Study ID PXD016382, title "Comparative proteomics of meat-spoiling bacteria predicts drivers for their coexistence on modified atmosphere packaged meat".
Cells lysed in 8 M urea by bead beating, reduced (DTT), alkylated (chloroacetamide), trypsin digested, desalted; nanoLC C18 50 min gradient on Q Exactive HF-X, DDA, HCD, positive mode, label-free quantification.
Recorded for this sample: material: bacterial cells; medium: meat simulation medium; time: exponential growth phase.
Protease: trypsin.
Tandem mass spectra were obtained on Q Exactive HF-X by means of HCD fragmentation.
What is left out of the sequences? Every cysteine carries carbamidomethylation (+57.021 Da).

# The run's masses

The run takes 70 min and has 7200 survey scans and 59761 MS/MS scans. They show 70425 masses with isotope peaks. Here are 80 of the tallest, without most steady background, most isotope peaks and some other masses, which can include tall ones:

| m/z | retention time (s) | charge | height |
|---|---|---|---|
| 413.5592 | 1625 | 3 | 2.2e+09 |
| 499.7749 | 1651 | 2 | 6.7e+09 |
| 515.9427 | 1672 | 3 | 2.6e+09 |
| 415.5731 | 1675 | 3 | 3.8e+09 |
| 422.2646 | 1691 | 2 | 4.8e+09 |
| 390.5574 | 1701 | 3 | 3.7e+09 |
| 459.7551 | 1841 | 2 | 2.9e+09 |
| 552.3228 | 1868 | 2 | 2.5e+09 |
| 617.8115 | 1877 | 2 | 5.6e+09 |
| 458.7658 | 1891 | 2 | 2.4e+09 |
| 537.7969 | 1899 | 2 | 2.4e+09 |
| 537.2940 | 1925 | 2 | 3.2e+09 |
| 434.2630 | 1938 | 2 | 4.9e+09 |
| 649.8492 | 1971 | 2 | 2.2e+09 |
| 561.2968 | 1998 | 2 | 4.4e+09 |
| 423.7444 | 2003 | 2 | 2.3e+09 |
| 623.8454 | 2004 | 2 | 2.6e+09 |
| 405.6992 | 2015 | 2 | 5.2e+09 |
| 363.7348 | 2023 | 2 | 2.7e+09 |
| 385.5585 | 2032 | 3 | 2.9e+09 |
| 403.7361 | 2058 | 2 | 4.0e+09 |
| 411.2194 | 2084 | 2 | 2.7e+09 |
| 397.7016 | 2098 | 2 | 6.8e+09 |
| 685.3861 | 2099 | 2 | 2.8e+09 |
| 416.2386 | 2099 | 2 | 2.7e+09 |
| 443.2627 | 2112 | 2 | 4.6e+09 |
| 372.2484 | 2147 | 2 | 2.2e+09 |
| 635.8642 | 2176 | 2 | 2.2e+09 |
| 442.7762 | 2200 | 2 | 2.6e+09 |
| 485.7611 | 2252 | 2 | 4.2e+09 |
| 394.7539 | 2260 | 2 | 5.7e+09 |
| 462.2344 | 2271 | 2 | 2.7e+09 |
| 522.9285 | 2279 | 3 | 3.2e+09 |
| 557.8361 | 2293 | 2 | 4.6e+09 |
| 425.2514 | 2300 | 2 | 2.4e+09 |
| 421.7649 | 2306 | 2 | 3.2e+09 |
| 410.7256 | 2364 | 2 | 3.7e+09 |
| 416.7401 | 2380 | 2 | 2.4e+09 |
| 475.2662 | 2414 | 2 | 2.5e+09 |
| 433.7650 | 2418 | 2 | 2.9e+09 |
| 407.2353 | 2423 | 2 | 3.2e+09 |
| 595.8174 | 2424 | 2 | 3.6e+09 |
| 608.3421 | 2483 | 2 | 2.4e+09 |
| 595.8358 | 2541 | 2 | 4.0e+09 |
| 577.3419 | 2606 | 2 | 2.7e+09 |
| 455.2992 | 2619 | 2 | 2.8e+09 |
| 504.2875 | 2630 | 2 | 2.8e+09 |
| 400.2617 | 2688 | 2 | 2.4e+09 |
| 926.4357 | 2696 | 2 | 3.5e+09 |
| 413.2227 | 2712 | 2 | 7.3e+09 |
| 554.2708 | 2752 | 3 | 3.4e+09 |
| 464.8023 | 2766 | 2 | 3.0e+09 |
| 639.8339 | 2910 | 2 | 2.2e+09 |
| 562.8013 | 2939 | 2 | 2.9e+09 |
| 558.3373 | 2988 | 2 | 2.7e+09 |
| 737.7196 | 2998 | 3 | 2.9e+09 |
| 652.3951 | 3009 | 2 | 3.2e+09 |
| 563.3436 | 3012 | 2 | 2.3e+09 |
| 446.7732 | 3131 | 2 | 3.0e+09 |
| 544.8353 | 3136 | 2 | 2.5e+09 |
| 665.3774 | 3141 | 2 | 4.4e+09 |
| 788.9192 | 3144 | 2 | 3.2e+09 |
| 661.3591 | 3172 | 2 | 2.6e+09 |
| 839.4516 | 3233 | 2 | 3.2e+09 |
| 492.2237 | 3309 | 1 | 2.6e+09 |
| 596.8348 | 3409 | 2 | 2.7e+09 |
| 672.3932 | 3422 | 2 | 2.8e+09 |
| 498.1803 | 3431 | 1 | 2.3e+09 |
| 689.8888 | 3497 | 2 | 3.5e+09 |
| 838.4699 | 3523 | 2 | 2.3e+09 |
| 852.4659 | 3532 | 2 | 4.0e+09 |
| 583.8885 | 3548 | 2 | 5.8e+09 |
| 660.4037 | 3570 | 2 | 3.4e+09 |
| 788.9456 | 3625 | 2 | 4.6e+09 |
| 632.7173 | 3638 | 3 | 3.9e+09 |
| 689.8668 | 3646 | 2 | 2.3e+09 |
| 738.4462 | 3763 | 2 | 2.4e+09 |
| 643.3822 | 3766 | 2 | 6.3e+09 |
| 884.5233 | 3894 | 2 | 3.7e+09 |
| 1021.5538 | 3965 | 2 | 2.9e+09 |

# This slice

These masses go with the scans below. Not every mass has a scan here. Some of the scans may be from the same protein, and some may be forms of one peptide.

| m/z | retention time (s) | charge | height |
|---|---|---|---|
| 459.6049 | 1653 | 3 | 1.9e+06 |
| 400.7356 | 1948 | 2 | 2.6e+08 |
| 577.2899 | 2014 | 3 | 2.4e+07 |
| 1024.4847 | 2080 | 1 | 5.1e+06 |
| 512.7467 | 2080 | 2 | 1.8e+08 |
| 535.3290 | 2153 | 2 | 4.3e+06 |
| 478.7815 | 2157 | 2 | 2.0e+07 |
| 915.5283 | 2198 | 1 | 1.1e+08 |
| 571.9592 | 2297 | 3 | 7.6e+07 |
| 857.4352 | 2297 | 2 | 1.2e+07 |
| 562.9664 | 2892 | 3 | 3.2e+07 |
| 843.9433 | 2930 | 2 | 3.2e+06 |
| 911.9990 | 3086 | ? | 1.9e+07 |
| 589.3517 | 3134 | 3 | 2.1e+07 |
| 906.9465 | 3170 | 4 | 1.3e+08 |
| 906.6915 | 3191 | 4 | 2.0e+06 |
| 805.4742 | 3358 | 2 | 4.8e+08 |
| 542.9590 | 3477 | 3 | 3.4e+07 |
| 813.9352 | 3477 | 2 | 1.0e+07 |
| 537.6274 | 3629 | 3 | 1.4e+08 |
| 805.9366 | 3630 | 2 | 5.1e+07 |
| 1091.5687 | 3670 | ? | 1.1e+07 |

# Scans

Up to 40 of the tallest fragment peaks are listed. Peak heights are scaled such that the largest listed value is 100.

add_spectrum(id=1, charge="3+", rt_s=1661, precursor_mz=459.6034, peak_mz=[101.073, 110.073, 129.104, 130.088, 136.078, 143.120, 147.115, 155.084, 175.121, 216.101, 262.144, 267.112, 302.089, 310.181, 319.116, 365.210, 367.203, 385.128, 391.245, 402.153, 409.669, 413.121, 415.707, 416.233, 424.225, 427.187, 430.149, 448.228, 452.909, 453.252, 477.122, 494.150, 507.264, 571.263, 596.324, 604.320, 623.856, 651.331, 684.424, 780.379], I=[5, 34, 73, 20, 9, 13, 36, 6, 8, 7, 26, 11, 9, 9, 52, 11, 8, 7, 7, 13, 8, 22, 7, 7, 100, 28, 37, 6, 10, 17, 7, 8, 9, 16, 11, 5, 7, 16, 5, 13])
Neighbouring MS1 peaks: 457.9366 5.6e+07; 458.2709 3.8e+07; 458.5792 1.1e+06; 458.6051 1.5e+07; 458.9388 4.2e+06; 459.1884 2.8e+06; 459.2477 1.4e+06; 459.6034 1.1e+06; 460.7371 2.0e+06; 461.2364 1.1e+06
Assignment: GRPVT(fo)GPGNRPLK (prob. 0.20) or (fo)-GRPVTGPGNRPLK (prob. 0.10)
The fragments leave the site open.
Protein: DNA-directed RNA polymerase subunit beta' (rpoC, P77839), if the peptide is right
Explained peaks (best match): y1-NH3 = 130.088 | y1 = 147.115 | y7^2+ = 391.245 | b6 = 596.324 | y6 = 684.424

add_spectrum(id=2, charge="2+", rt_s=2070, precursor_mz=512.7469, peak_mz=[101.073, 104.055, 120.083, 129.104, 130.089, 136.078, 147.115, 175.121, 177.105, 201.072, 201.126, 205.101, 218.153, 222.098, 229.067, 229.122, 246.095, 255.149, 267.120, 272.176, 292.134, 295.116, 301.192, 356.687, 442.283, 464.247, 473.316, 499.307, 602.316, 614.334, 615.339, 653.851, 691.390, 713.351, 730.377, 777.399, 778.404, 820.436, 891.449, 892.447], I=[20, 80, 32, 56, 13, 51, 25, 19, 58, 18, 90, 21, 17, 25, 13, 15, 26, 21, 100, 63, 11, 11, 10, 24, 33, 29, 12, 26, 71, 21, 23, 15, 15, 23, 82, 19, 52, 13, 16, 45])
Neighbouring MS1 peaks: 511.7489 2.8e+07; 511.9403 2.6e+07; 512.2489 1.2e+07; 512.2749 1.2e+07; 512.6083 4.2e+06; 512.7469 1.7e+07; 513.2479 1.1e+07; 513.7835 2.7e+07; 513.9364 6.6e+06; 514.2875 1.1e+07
Assignment: MYQCGLPR (prob. 0.99)
Protein: DNA-directed RNA polymerase subunit beta' (rpoC, P77839)
Explained peaks: imm(Q) = 101.073 | imm(M) = 104.055 | imm(Y) = 136.078 | y1 = 175.121 | y2-NH3 = 255.149 | a2 = 267.120 | y2 = 272.176 | internal YQ = 292.134 | b2 = 295.116 | y4 = 442.283 | y5 = 602.316 | y6-NH3 = 713.351 | y6 = 730.377

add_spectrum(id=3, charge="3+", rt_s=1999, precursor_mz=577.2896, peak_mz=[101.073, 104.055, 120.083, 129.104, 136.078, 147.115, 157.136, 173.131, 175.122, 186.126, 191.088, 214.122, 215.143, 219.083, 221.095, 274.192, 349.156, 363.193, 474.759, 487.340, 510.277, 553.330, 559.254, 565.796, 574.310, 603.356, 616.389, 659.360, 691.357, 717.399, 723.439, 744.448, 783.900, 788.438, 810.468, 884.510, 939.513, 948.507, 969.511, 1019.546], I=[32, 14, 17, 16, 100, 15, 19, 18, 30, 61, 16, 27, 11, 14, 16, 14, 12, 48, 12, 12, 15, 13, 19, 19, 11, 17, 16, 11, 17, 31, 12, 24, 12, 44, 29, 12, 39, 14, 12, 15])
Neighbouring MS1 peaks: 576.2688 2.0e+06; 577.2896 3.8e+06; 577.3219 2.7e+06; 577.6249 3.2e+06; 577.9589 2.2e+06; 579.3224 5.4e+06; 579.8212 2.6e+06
Assignment: YGQSFQAGM(ox)GAEAIKR (prob. 0.99)
Protein: DNA-directed RNA polymerase subunit beta' (rpoC, P77839)
Explained peaks: imm(Q) = 101.073 | imm(M) = 104.055 | imm(F) = 120.083 | imm(Y) = 136.078 | y1 = 175.122 | b2 = 221.095 | b3 = 349.156 | y9^2+ = 474.759 | y4 = 487.340 | y10^2+ = 510.277 | y11-NH3^2+ = 565.796 | y11^2+ = 574.310 | y5 = 616.389 | y13-CH4SO^2+ = 659.360 | y13^2+ = 691.357 | y7 = 744.448 | y15^2+ = 783.900 | y9-CH4SO = 884.510 | y9 = 948.507 | y10 = 1019.546

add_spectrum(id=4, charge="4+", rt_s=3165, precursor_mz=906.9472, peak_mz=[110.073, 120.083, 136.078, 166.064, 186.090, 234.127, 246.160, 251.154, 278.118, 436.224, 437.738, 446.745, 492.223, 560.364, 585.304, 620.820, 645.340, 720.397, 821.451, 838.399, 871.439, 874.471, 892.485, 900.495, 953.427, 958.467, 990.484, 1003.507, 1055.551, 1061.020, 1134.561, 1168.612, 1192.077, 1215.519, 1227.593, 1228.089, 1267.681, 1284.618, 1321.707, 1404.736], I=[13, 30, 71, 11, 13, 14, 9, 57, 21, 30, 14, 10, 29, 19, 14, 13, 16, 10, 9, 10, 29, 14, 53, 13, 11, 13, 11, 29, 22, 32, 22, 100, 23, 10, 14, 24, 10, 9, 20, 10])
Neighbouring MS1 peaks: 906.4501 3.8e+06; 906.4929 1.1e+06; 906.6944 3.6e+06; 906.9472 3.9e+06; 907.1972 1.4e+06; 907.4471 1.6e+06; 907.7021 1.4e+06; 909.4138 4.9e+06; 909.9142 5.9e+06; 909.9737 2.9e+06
Assignment: LHPLVCTAYNADFDGDQMAVHVPLSPEAQAEAR picked at isotope +2 (prob. 0.99)
Protein: DNA-directed RNA polymerase subunit beta' (rpoC, P77839)
Explained peaks: imm(H) = 110.073 | imm(F) = 120.083 | imm(Y) = 136.078 | internal NA = 186.090 | y2 = 246.160 | b2 = 251.154 | internal YN = 278.118 | y8^2+ = 436.224 | b8-H2O^2+ = 437.738 | b8^2+ = 446.745 | b5 = 560.364 | b10^2+ = 585.304 | b11^2+ = 620.820 | y6 = 645.340 | b6 = 720.397 | b7 = 821.451 | y8 = 871.439 | b8-H2O = 874.471 | b8 = 892.485 | y9 = 958.467 | y19^2+ = 1003.507 | b9 = 1055.551 | y20^2+ = 1061.020 | y21^2+ = 1134.561 | y11 = 1168.612 | y22^2+ = 1192.077 | y23^2+ = 1227.593 | b22^2+ = 1228.089 | y12 = 1267.681 | y24^2+ = 1284.618 | y13 = 1404.736

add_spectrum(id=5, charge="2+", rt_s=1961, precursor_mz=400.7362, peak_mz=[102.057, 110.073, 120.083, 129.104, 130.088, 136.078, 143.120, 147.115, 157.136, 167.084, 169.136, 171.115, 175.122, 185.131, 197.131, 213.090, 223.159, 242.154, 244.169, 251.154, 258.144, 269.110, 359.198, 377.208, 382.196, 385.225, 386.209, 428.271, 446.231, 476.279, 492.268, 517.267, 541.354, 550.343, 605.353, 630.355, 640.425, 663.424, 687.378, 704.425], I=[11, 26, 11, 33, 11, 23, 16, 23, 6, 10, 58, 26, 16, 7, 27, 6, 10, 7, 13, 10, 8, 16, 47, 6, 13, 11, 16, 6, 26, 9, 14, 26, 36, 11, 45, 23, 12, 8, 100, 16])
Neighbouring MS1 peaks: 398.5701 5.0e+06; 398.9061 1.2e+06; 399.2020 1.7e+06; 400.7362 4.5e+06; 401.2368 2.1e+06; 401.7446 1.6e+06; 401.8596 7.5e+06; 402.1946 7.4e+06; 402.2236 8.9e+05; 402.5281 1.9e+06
Assignment: IGLASPDK (prob. 0.99)
Protein: DNA-directed RNA polymerase subunit beta' (rpoC, P77839)
Explained peaks: y1-H2O = 129.104 | y1-NH3 = 130.088 | a2 = 143.120 | y1 = 147.115 | b2 = 171.115 | internal GLA = 242.154 | y3 = 359.198 | y4 = 446.231 | y5 = 517.267 | y6 = 630.355 | y7 = 687.378

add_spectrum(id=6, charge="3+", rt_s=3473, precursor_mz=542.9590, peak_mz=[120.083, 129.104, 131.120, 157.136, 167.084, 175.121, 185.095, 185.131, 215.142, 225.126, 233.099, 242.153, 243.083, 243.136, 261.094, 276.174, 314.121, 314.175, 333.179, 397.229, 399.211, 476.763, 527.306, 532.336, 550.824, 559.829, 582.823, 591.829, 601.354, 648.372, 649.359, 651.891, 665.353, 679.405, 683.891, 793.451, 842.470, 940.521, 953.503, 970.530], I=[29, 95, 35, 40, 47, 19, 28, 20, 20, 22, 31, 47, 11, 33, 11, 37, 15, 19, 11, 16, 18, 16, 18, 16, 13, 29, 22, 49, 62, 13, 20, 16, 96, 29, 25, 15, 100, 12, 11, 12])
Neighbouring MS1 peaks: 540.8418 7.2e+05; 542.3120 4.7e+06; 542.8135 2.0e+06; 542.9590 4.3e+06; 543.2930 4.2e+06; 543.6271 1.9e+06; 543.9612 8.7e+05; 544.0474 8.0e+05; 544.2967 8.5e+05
Assignment: EMAIELFKPFVM(ox)R (prob. 0.99)
Protein: DNA-directed RNA polymerase subunit beta' (rpoC, P77839)
Explained peaks: imm(F) = 120.083 | y1 = 175.121 | a2 = 233.099 | b2-H2O = 243.083 | b2 = 261.094 | b3-H2O = 314.121 | internal AIE = 314.175 | y5^2+ = 333.179 | y6^2+ = 397.229 | y8^2+ = 527.306 | y9-CH4SO^2+ = 559.829 | y9-H2O^2+ = 582.823 | y9^2+ = 591.829 | y5-CH4SO = 601.354 | y10^2+ = 648.372 | y11-CH4SO^2+ = 651.891 | y5 = 665.353 | y11^2+ = 683.891 | y6 = 793.451 | y7 = 940.521
Probably co-isolated: IQYFMLLR (2+, m/z 542.31): b2 = 242.153 | y4 = 532.336 | y5 = 679.405 | y6 = 842.470 | y7 = 970.530

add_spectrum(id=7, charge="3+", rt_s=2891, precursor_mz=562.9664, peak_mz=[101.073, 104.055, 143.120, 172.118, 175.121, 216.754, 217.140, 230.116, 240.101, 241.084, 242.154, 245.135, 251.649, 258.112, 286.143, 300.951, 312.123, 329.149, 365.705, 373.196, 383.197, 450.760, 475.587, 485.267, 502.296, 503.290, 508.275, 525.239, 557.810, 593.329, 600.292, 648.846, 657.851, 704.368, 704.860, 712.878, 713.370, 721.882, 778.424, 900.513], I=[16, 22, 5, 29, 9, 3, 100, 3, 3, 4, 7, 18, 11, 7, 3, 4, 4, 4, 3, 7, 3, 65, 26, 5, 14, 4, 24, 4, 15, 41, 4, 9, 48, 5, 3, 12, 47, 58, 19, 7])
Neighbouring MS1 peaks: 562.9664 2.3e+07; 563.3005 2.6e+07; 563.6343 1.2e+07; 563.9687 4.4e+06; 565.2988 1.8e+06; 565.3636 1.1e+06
Assignment: MLQEAVDGLIDNGRR (prob. 0.99)
Protein: DNA-directed RNA polymerase subunit beta' (rpoC, P77839)
Explained peaks: imm(Q) = 101.073 | imm(M) = 104.055 | y1 = 175.121 | a2 = 217.140 | internal QE-CO = 230.116 | internal QE-H2O = 240.101 | internal LQ = 242.154 | b2 = 245.135 | y4^2+ = 251.649 | internal QE = 258.112 | internal AVD = 286.143 | internal QEA = 329.149 | y6^2+ = 365.705 | b3 = 373.196 | y8^2+ = 450.760 | y4-NH3 = 485.267 | y4 = 502.296 | y9^2+ = 508.275 | y10^2+ = 557.810 | y11^2+ = 593.329 | y5-NH3 = 600.292 | y12-H2O^2+ = 648.846 | y12^2+ = 657.851 | y13-H2O^2+ = 712.878 | y13^2+ = 721.882 | y14^2+ = 778.424 | y8 = 900.513

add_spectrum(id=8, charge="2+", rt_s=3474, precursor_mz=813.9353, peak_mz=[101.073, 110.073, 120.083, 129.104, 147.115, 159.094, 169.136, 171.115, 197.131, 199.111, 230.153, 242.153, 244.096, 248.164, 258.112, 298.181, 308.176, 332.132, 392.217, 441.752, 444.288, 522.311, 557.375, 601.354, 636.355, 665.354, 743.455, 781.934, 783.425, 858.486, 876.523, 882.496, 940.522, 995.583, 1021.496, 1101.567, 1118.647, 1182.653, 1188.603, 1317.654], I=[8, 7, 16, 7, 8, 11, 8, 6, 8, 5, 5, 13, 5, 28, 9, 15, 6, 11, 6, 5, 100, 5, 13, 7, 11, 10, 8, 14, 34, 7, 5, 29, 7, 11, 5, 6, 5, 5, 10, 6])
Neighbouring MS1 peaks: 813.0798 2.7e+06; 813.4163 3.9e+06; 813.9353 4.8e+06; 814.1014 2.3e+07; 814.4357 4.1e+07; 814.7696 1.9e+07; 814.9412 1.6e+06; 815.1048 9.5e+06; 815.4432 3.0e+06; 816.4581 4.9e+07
Assignment: EMAIELFKPFVM(ox)R (prob. 0.90)
Protein: DNA-directed RNA polymerase subunit beta' (rpoC, P77839)
Explained peaks: imm(F) = 120.083 | b3 = 332.132 | y5 = 665.354 | y7 = 940.522 | y9 = 1182.653 | b10-H2O = 1188.603

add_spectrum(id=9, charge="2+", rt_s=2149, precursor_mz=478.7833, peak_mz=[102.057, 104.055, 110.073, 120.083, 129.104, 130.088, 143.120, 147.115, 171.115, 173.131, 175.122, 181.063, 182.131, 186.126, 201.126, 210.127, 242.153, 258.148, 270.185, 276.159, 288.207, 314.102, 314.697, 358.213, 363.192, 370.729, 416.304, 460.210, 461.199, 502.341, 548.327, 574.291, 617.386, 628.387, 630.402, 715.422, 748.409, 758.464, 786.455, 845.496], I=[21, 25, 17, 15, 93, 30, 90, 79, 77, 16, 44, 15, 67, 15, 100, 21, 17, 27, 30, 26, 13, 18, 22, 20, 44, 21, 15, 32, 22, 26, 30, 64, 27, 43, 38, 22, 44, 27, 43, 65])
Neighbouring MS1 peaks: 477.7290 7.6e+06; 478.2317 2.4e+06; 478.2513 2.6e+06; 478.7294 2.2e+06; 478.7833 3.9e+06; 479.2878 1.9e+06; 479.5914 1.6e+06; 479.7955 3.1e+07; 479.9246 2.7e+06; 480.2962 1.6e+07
Assignment: GLASPDKIR (prob. 0.90)
Protein: DNA-directed RNA polymerase subunit beta' (rpoC, P77839)
Explained peaks: a2 = 143.120 | b2 = 171.115 | y1 = 175.122 | b3 = 242.153 | y2 = 288.207 | y5^2+ = 314.697 | y6^2+ = 358.213 | y3 = 416.304 | y5 = 628.387 | y6 = 715.422 | y7 = 786.455

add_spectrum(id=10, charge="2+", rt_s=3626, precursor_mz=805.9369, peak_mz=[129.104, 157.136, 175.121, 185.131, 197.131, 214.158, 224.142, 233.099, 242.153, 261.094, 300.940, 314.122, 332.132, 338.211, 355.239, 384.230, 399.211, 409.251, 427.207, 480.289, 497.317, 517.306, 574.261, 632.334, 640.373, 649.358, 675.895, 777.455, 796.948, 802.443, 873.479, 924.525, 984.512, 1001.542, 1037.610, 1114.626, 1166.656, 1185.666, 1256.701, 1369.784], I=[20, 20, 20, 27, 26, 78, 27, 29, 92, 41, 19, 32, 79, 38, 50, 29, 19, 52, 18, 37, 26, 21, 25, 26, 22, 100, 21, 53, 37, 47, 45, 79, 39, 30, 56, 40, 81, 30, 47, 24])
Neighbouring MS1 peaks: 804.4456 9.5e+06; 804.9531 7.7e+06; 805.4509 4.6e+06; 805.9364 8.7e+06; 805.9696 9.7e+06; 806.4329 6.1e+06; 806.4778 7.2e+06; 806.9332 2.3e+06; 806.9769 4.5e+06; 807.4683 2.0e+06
Against scan 6, this peptide measures about 16.00 Da lighter. Shared peaks include that scan's b2 and y1. Moved by the same mass, divided by the ion's charge: scan 6's y5 to 649.358, y6 to 777.455, y7 to 924.525, y10^2+ to 640.373, y11^2+ to 675.895.
Assignment: EMAIELFKPFVMR (prob. 0.99)
Protein: DNA-directed RNA polymerase subunit beta' (rpoC, P77839)
Explained peaks: internal AI-CO = 157.136 | y1 = 175.121 | internal AI = 185.131 | a2 = 233.099 | b2 = 261.094 | b3-H2O = 314.122 | b3 = 332.132 | b4-H2O = 427.207 | b5 = 574.261 | y5-NH3 = 632.334 | y10^2+ = 640.373 | y5 = 649.358 | y11^2+ = 675.895 | y6 = 777.455 | y7 = 924.525 | y8 = 1037.610 | y9 = 1166.656
Probably co-isolated: QLIAAIQAGIDELQK (2+, m/z 805.98): b2 = 242.153 | b3 = 355.239 | b5 = 497.317 | y4 = 517.306 | y7 = 802.443 | y8 = 873.479 | y9 = 1001.542 | y10 = 1114.626 | y11 = 1185.666 | y12 = 1256.701 | y13 = 1369.784

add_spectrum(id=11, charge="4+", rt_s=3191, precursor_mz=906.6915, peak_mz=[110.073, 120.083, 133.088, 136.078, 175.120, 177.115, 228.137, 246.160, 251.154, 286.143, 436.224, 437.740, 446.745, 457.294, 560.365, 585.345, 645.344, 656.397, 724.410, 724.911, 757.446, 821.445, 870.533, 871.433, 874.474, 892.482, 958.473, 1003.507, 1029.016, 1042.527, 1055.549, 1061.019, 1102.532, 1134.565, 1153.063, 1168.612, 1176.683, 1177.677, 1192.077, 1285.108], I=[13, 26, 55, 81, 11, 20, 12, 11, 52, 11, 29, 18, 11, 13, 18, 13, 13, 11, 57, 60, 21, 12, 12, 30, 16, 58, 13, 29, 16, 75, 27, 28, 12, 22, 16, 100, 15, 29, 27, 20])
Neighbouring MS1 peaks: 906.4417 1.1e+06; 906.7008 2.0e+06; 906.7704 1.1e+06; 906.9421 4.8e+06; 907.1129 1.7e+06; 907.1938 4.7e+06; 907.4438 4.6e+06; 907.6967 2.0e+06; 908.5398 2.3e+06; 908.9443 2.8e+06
Assignment: LHPLVCTAYN(deam)ADFDGDQMAVHVPLSPEAQAEAR (prob. 0.75) or LHPLVCTAYNADFDGDQMAVHVPLSPEAQAEAR picked at isotope +1 (prob. 0.10)
Deamidation and a 13C precursor both add about 1 Da.
Protein: DNA-directed RNA polymerase subunit beta' (rpoC, P77839)
Explained peaks (best match): imm(H) = 110.073 | imm(F) = 120.083 | imm(Y) = 136.078 | y1 = 175.120 | y2 = 246.160 | b2 = 251.154 | y8^2+ = 436.224 | b8-H2O^2+ = 437.740 | b8^2+ = 446.745 | b5 = 560.365 | y6 = 645.344 | b7 = 821.445 | y8 = 871.433 | b8-H2O = 874.474 | b8 = 892.482 | y9 = 958.473 | y19^2+ = 1003.507 | b9 = 1055.549 | y20^2+ = 1061.019 | y21^2+ = 1134.565 | y11 = 1168.612 | y22^2+ = 1192.077 | y24^2+ = 1285.108

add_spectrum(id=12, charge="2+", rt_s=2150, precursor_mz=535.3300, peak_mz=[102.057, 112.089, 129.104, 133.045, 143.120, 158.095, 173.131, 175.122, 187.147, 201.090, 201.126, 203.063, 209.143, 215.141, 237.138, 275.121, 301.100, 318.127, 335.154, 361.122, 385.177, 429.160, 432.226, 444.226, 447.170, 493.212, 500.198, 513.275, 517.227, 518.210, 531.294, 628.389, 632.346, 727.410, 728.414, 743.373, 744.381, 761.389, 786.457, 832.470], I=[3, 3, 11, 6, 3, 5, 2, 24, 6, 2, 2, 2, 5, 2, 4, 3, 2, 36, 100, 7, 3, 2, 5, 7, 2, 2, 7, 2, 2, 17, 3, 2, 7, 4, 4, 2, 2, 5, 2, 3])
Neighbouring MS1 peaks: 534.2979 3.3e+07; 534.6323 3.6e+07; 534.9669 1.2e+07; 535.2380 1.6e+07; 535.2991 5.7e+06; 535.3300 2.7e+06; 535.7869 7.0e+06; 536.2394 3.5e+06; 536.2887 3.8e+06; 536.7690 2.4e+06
Compared with scan 9, this peptide measures about 113.09 Da heavier. Recurring here: scan 9's y1, y5 and y7.
Assignment: IGLASPDKIR (prob. 0.90)
Protein: DNA-directed RNA polymerase subunit beta' (rpoC, P77839)
Explained peaks: a2 = 143.120 | y1-NH3 = 158.095 | y1 = 175.122 | y5 = 628.389 | y7 = 786.457

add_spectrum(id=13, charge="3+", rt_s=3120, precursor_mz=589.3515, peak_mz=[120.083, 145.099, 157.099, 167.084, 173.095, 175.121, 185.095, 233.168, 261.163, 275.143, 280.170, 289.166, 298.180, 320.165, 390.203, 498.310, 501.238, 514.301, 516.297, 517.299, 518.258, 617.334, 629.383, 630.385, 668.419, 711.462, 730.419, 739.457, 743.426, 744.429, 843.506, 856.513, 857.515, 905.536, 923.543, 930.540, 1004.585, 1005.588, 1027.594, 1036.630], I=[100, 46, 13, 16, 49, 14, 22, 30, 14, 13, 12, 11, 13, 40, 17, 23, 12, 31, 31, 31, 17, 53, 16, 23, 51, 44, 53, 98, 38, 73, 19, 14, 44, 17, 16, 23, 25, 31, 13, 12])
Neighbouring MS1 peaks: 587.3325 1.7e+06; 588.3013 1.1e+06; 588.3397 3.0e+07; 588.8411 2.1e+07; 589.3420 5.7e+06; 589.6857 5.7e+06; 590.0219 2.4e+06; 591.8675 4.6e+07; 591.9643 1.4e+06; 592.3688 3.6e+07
Assignment: RLLDLGAPSIIVQNEK (prob. 0.99)
Protein: DNA-directed RNA polymerase subunit beta' (rpoC, P77839)
Explained peaks: internal PSI-H2O = 280.170 | internal PSI = 298.180 | y3 = 390.203 | b4 = 498.310 | y4-NH3 = 501.238 | y9^2+ = 514.301 | y5 = 617.334 | b6 = 668.419 | a7 = 711.462 | y6 = 730.419 | b7 = 739.457 | y7 = 843.506 | b9-H2O = 905.536 | b9 = 923.543 | y8 = 930.540 | y9 = 1027.594 | b10 = 1036.630
Probably co-isolated: TAFLNININR (2+, m/z 588.34): b2 = 173.095 | y1 = 175.121 | y2 = 289.166 | b3 = 320.165 | y4 = 516.297 | y5 = 629.383 | y6 = 743.426 | y7 = 856.513

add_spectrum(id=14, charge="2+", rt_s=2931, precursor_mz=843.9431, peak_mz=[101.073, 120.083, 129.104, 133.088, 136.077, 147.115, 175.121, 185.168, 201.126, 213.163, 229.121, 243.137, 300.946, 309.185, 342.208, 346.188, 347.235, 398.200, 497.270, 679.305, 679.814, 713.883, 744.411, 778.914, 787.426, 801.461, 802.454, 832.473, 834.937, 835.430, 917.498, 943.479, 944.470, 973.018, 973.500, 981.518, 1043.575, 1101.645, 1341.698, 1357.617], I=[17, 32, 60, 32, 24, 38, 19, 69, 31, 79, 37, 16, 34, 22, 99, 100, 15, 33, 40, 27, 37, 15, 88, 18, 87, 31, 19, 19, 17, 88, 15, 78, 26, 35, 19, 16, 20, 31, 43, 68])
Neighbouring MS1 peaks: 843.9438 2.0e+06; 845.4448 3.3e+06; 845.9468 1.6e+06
Assignment: RMLQEAVDGLIDNGR (prob. 0.60)
Protein: DNA-directed RNA polymerase subunit beta' (rpoC, P77839), if the peptide is right
Explained peaks: imm(Q) = 101.073 | y1 = 175.121 | internal LID = 342.208 | y3 = 346.188 | y7 = 744.411 | p-H2O^2+ = 834.937 | p-NH3^2+ = 835.430 | b8 = 943.479 | b12 = 1341.698

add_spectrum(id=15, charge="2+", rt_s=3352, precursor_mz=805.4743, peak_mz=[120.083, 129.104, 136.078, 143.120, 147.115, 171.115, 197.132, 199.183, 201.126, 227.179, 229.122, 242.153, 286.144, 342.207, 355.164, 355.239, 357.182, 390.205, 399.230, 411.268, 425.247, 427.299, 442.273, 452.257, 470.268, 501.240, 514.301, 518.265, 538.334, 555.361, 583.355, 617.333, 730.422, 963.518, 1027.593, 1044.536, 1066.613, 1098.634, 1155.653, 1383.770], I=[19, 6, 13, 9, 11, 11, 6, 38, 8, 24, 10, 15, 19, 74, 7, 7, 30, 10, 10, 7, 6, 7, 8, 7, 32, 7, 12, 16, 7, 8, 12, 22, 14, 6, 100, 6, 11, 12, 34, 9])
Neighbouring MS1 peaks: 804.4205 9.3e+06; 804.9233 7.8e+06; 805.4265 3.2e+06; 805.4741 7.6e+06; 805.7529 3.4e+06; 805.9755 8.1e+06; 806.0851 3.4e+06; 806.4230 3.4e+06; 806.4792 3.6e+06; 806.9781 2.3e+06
Against scan 13, this peptide measures about 156.10 Da lighter. Shared peaks include scan 13's y3, y5, y6, y9 and y9^2+. Shifted by that mass: scan 13's b4 to 342.207 (b3 here), b7 to 583.355 (b6 here).
Assignment: LLDLGAPSIIVQNEK (prob. 0.99)
Protein: DNA-directed RNA polymerase subunit beta' (rpoC, P77839)
Explained peaks: y1-H2O = 129.104 | internal LG-CO = 143.120 | y1 = 147.115 | internal LG = 171.115 | a2 = 199.183 | internal SI = 201.126 | b2 = 227.179 | internal LD = 229.122 | internal LGA = 242.153 | internal DLG = 286.144 | b3 = 342.207 | internal DLGA = 357.182 | y3 = 390.205 | internal LDLG = 399.230 | internal PSII = 411.268 | y4-NH3 = 501.240 | y9^2+ = 514.301 | y4 = 518.265 | a6 = 555.361 | b6 = 583.355 | y5 = 617.333 | y6 = 730.422 | y9 = 1027.593 | y10 = 1098.634 | y11 = 1155.653 | y13 = 1383.770

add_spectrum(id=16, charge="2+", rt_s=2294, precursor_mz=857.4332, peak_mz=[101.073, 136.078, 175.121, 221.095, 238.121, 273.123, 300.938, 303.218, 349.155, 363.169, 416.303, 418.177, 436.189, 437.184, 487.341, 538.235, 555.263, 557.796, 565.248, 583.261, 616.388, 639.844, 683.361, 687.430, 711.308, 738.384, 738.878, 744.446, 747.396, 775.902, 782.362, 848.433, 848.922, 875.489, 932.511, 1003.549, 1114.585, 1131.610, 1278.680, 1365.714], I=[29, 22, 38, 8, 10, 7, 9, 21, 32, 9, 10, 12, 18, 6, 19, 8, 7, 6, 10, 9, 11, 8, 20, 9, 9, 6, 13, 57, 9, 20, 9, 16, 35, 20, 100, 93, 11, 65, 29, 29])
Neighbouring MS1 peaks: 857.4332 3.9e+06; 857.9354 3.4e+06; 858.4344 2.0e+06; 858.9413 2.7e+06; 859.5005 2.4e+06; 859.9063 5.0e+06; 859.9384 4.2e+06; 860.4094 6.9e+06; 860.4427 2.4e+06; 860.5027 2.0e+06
Against scan 3, this peptide measures about 16.00 Da lighter. Shared peaks include that scan's b2, b3, y1, y4, y5 and y7. Moved by the same mass, divided by the ion's charge: scan 3's y9 to 932.511, y10 to 1003.549, y13^2+ to 683.361, y15^2+ to 775.902.
Assignment: YGQSFQAGMGAEAIKR (prob. 0.99)
Protein: DNA-directed RNA polymerase subunit beta' (rpoC, P77839)
Explained peaks: imm(Q) = 101.073 | imm(Y) = 136.078 | y1 = 175.121 | b2 = 221.095 | internal GQS = 273.123 | y2 = 303.218 | b3 = 349.155 | internal QSF = 363.169 | y3 = 416.303 | b4-H2O = 418.177 | b4 = 436.189 | y4 = 487.341 | a5 = 555.263 | y11-NH3^2+ = 557.796 | b5-H2O = 565.248 | b5 = 583.261 | y5 = 616.388 | y12^2+ = 639.844 | y13^2+ = 683.361 | y6 = 687.430 | y14-H2O^2+ = 738.384 | y14-NH3^2+ = 738.878 | y7 = 744.446 | y14^2+ = 747.396 | y15^2+ = 775.902 | b7 = 782.362 | p-H2O^2+ = 848.433 | p-NH3^2+ = 848.922 | y8 = 875.489 | y9 = 932.511 | y10 = 1003.549 | y11-NH3 = 1114.585 | y11 = 1131.610 | y12 = 1278.680 | y13 = 1365.714

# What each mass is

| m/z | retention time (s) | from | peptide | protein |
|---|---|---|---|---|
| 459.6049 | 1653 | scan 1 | GRPVT(fo)GPGNRPLK (only a guess) | rpoC, if the peptide is right |
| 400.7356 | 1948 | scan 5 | IGLASPDK | rpoC |
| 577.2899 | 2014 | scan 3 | YGQSFQAGM(ox)GAEAIKR | rpoC |
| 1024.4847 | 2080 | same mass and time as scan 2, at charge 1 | MYQCGLPR | rpoC |
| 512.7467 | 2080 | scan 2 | MYQCGLPR | rpoC |
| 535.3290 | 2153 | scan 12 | IGLASPDKIR | rpoC |
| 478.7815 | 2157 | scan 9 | GLASPDKIR | rpoC |
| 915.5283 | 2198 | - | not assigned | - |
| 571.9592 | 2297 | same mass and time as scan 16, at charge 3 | YGQSFQAGMGAEAIKR | rpoC |
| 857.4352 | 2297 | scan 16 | YGQSFQAGMGAEAIKR | rpoC |
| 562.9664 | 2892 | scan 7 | MLQEAVDGLIDNGRR | rpoC |
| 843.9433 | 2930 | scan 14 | RMLQEAVDGLIDNGR (uncertain) | rpoC, if the peptide is right |
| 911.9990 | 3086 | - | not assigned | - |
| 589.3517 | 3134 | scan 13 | RLLDLGAPSIIVQNEK | rpoC |
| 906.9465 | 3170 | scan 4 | LHPLVCTAYNADFDGDQMAVHVPLSPEAQAEAR picked at isotope +2 | rpoC |
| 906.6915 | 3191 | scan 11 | LHPLVCTAYN(deam)ADFDGDQMAVHVPLSPEAQAEAR (uncertain) | rpoC |
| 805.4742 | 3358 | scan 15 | LLDLGAPSIIVQNEK | rpoC |
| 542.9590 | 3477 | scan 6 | EMAIELFKPFVM(ox)R | rpoC |
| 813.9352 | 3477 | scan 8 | EMAIELFKPFVM(ox)R | rpoC |
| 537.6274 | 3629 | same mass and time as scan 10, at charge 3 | EMAIELFKPFVMR | rpoC |
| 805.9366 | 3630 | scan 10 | EMAIELFKPFVMR | rpoC |
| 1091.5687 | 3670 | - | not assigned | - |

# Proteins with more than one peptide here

- Scans 2, 3, 4, 5, 6, 7, 8, 9, 10, 11, 12, 13, 15 and 16: 10 peptides of DNA-directed RNA polymerase subunit beta' (rpoC, P77839). These scans cover residues 12-21, 162-177, 270-285, 287-301, 352-372 and 438-470 of its 1053 residues. Scans 1 and 14 may belong here too.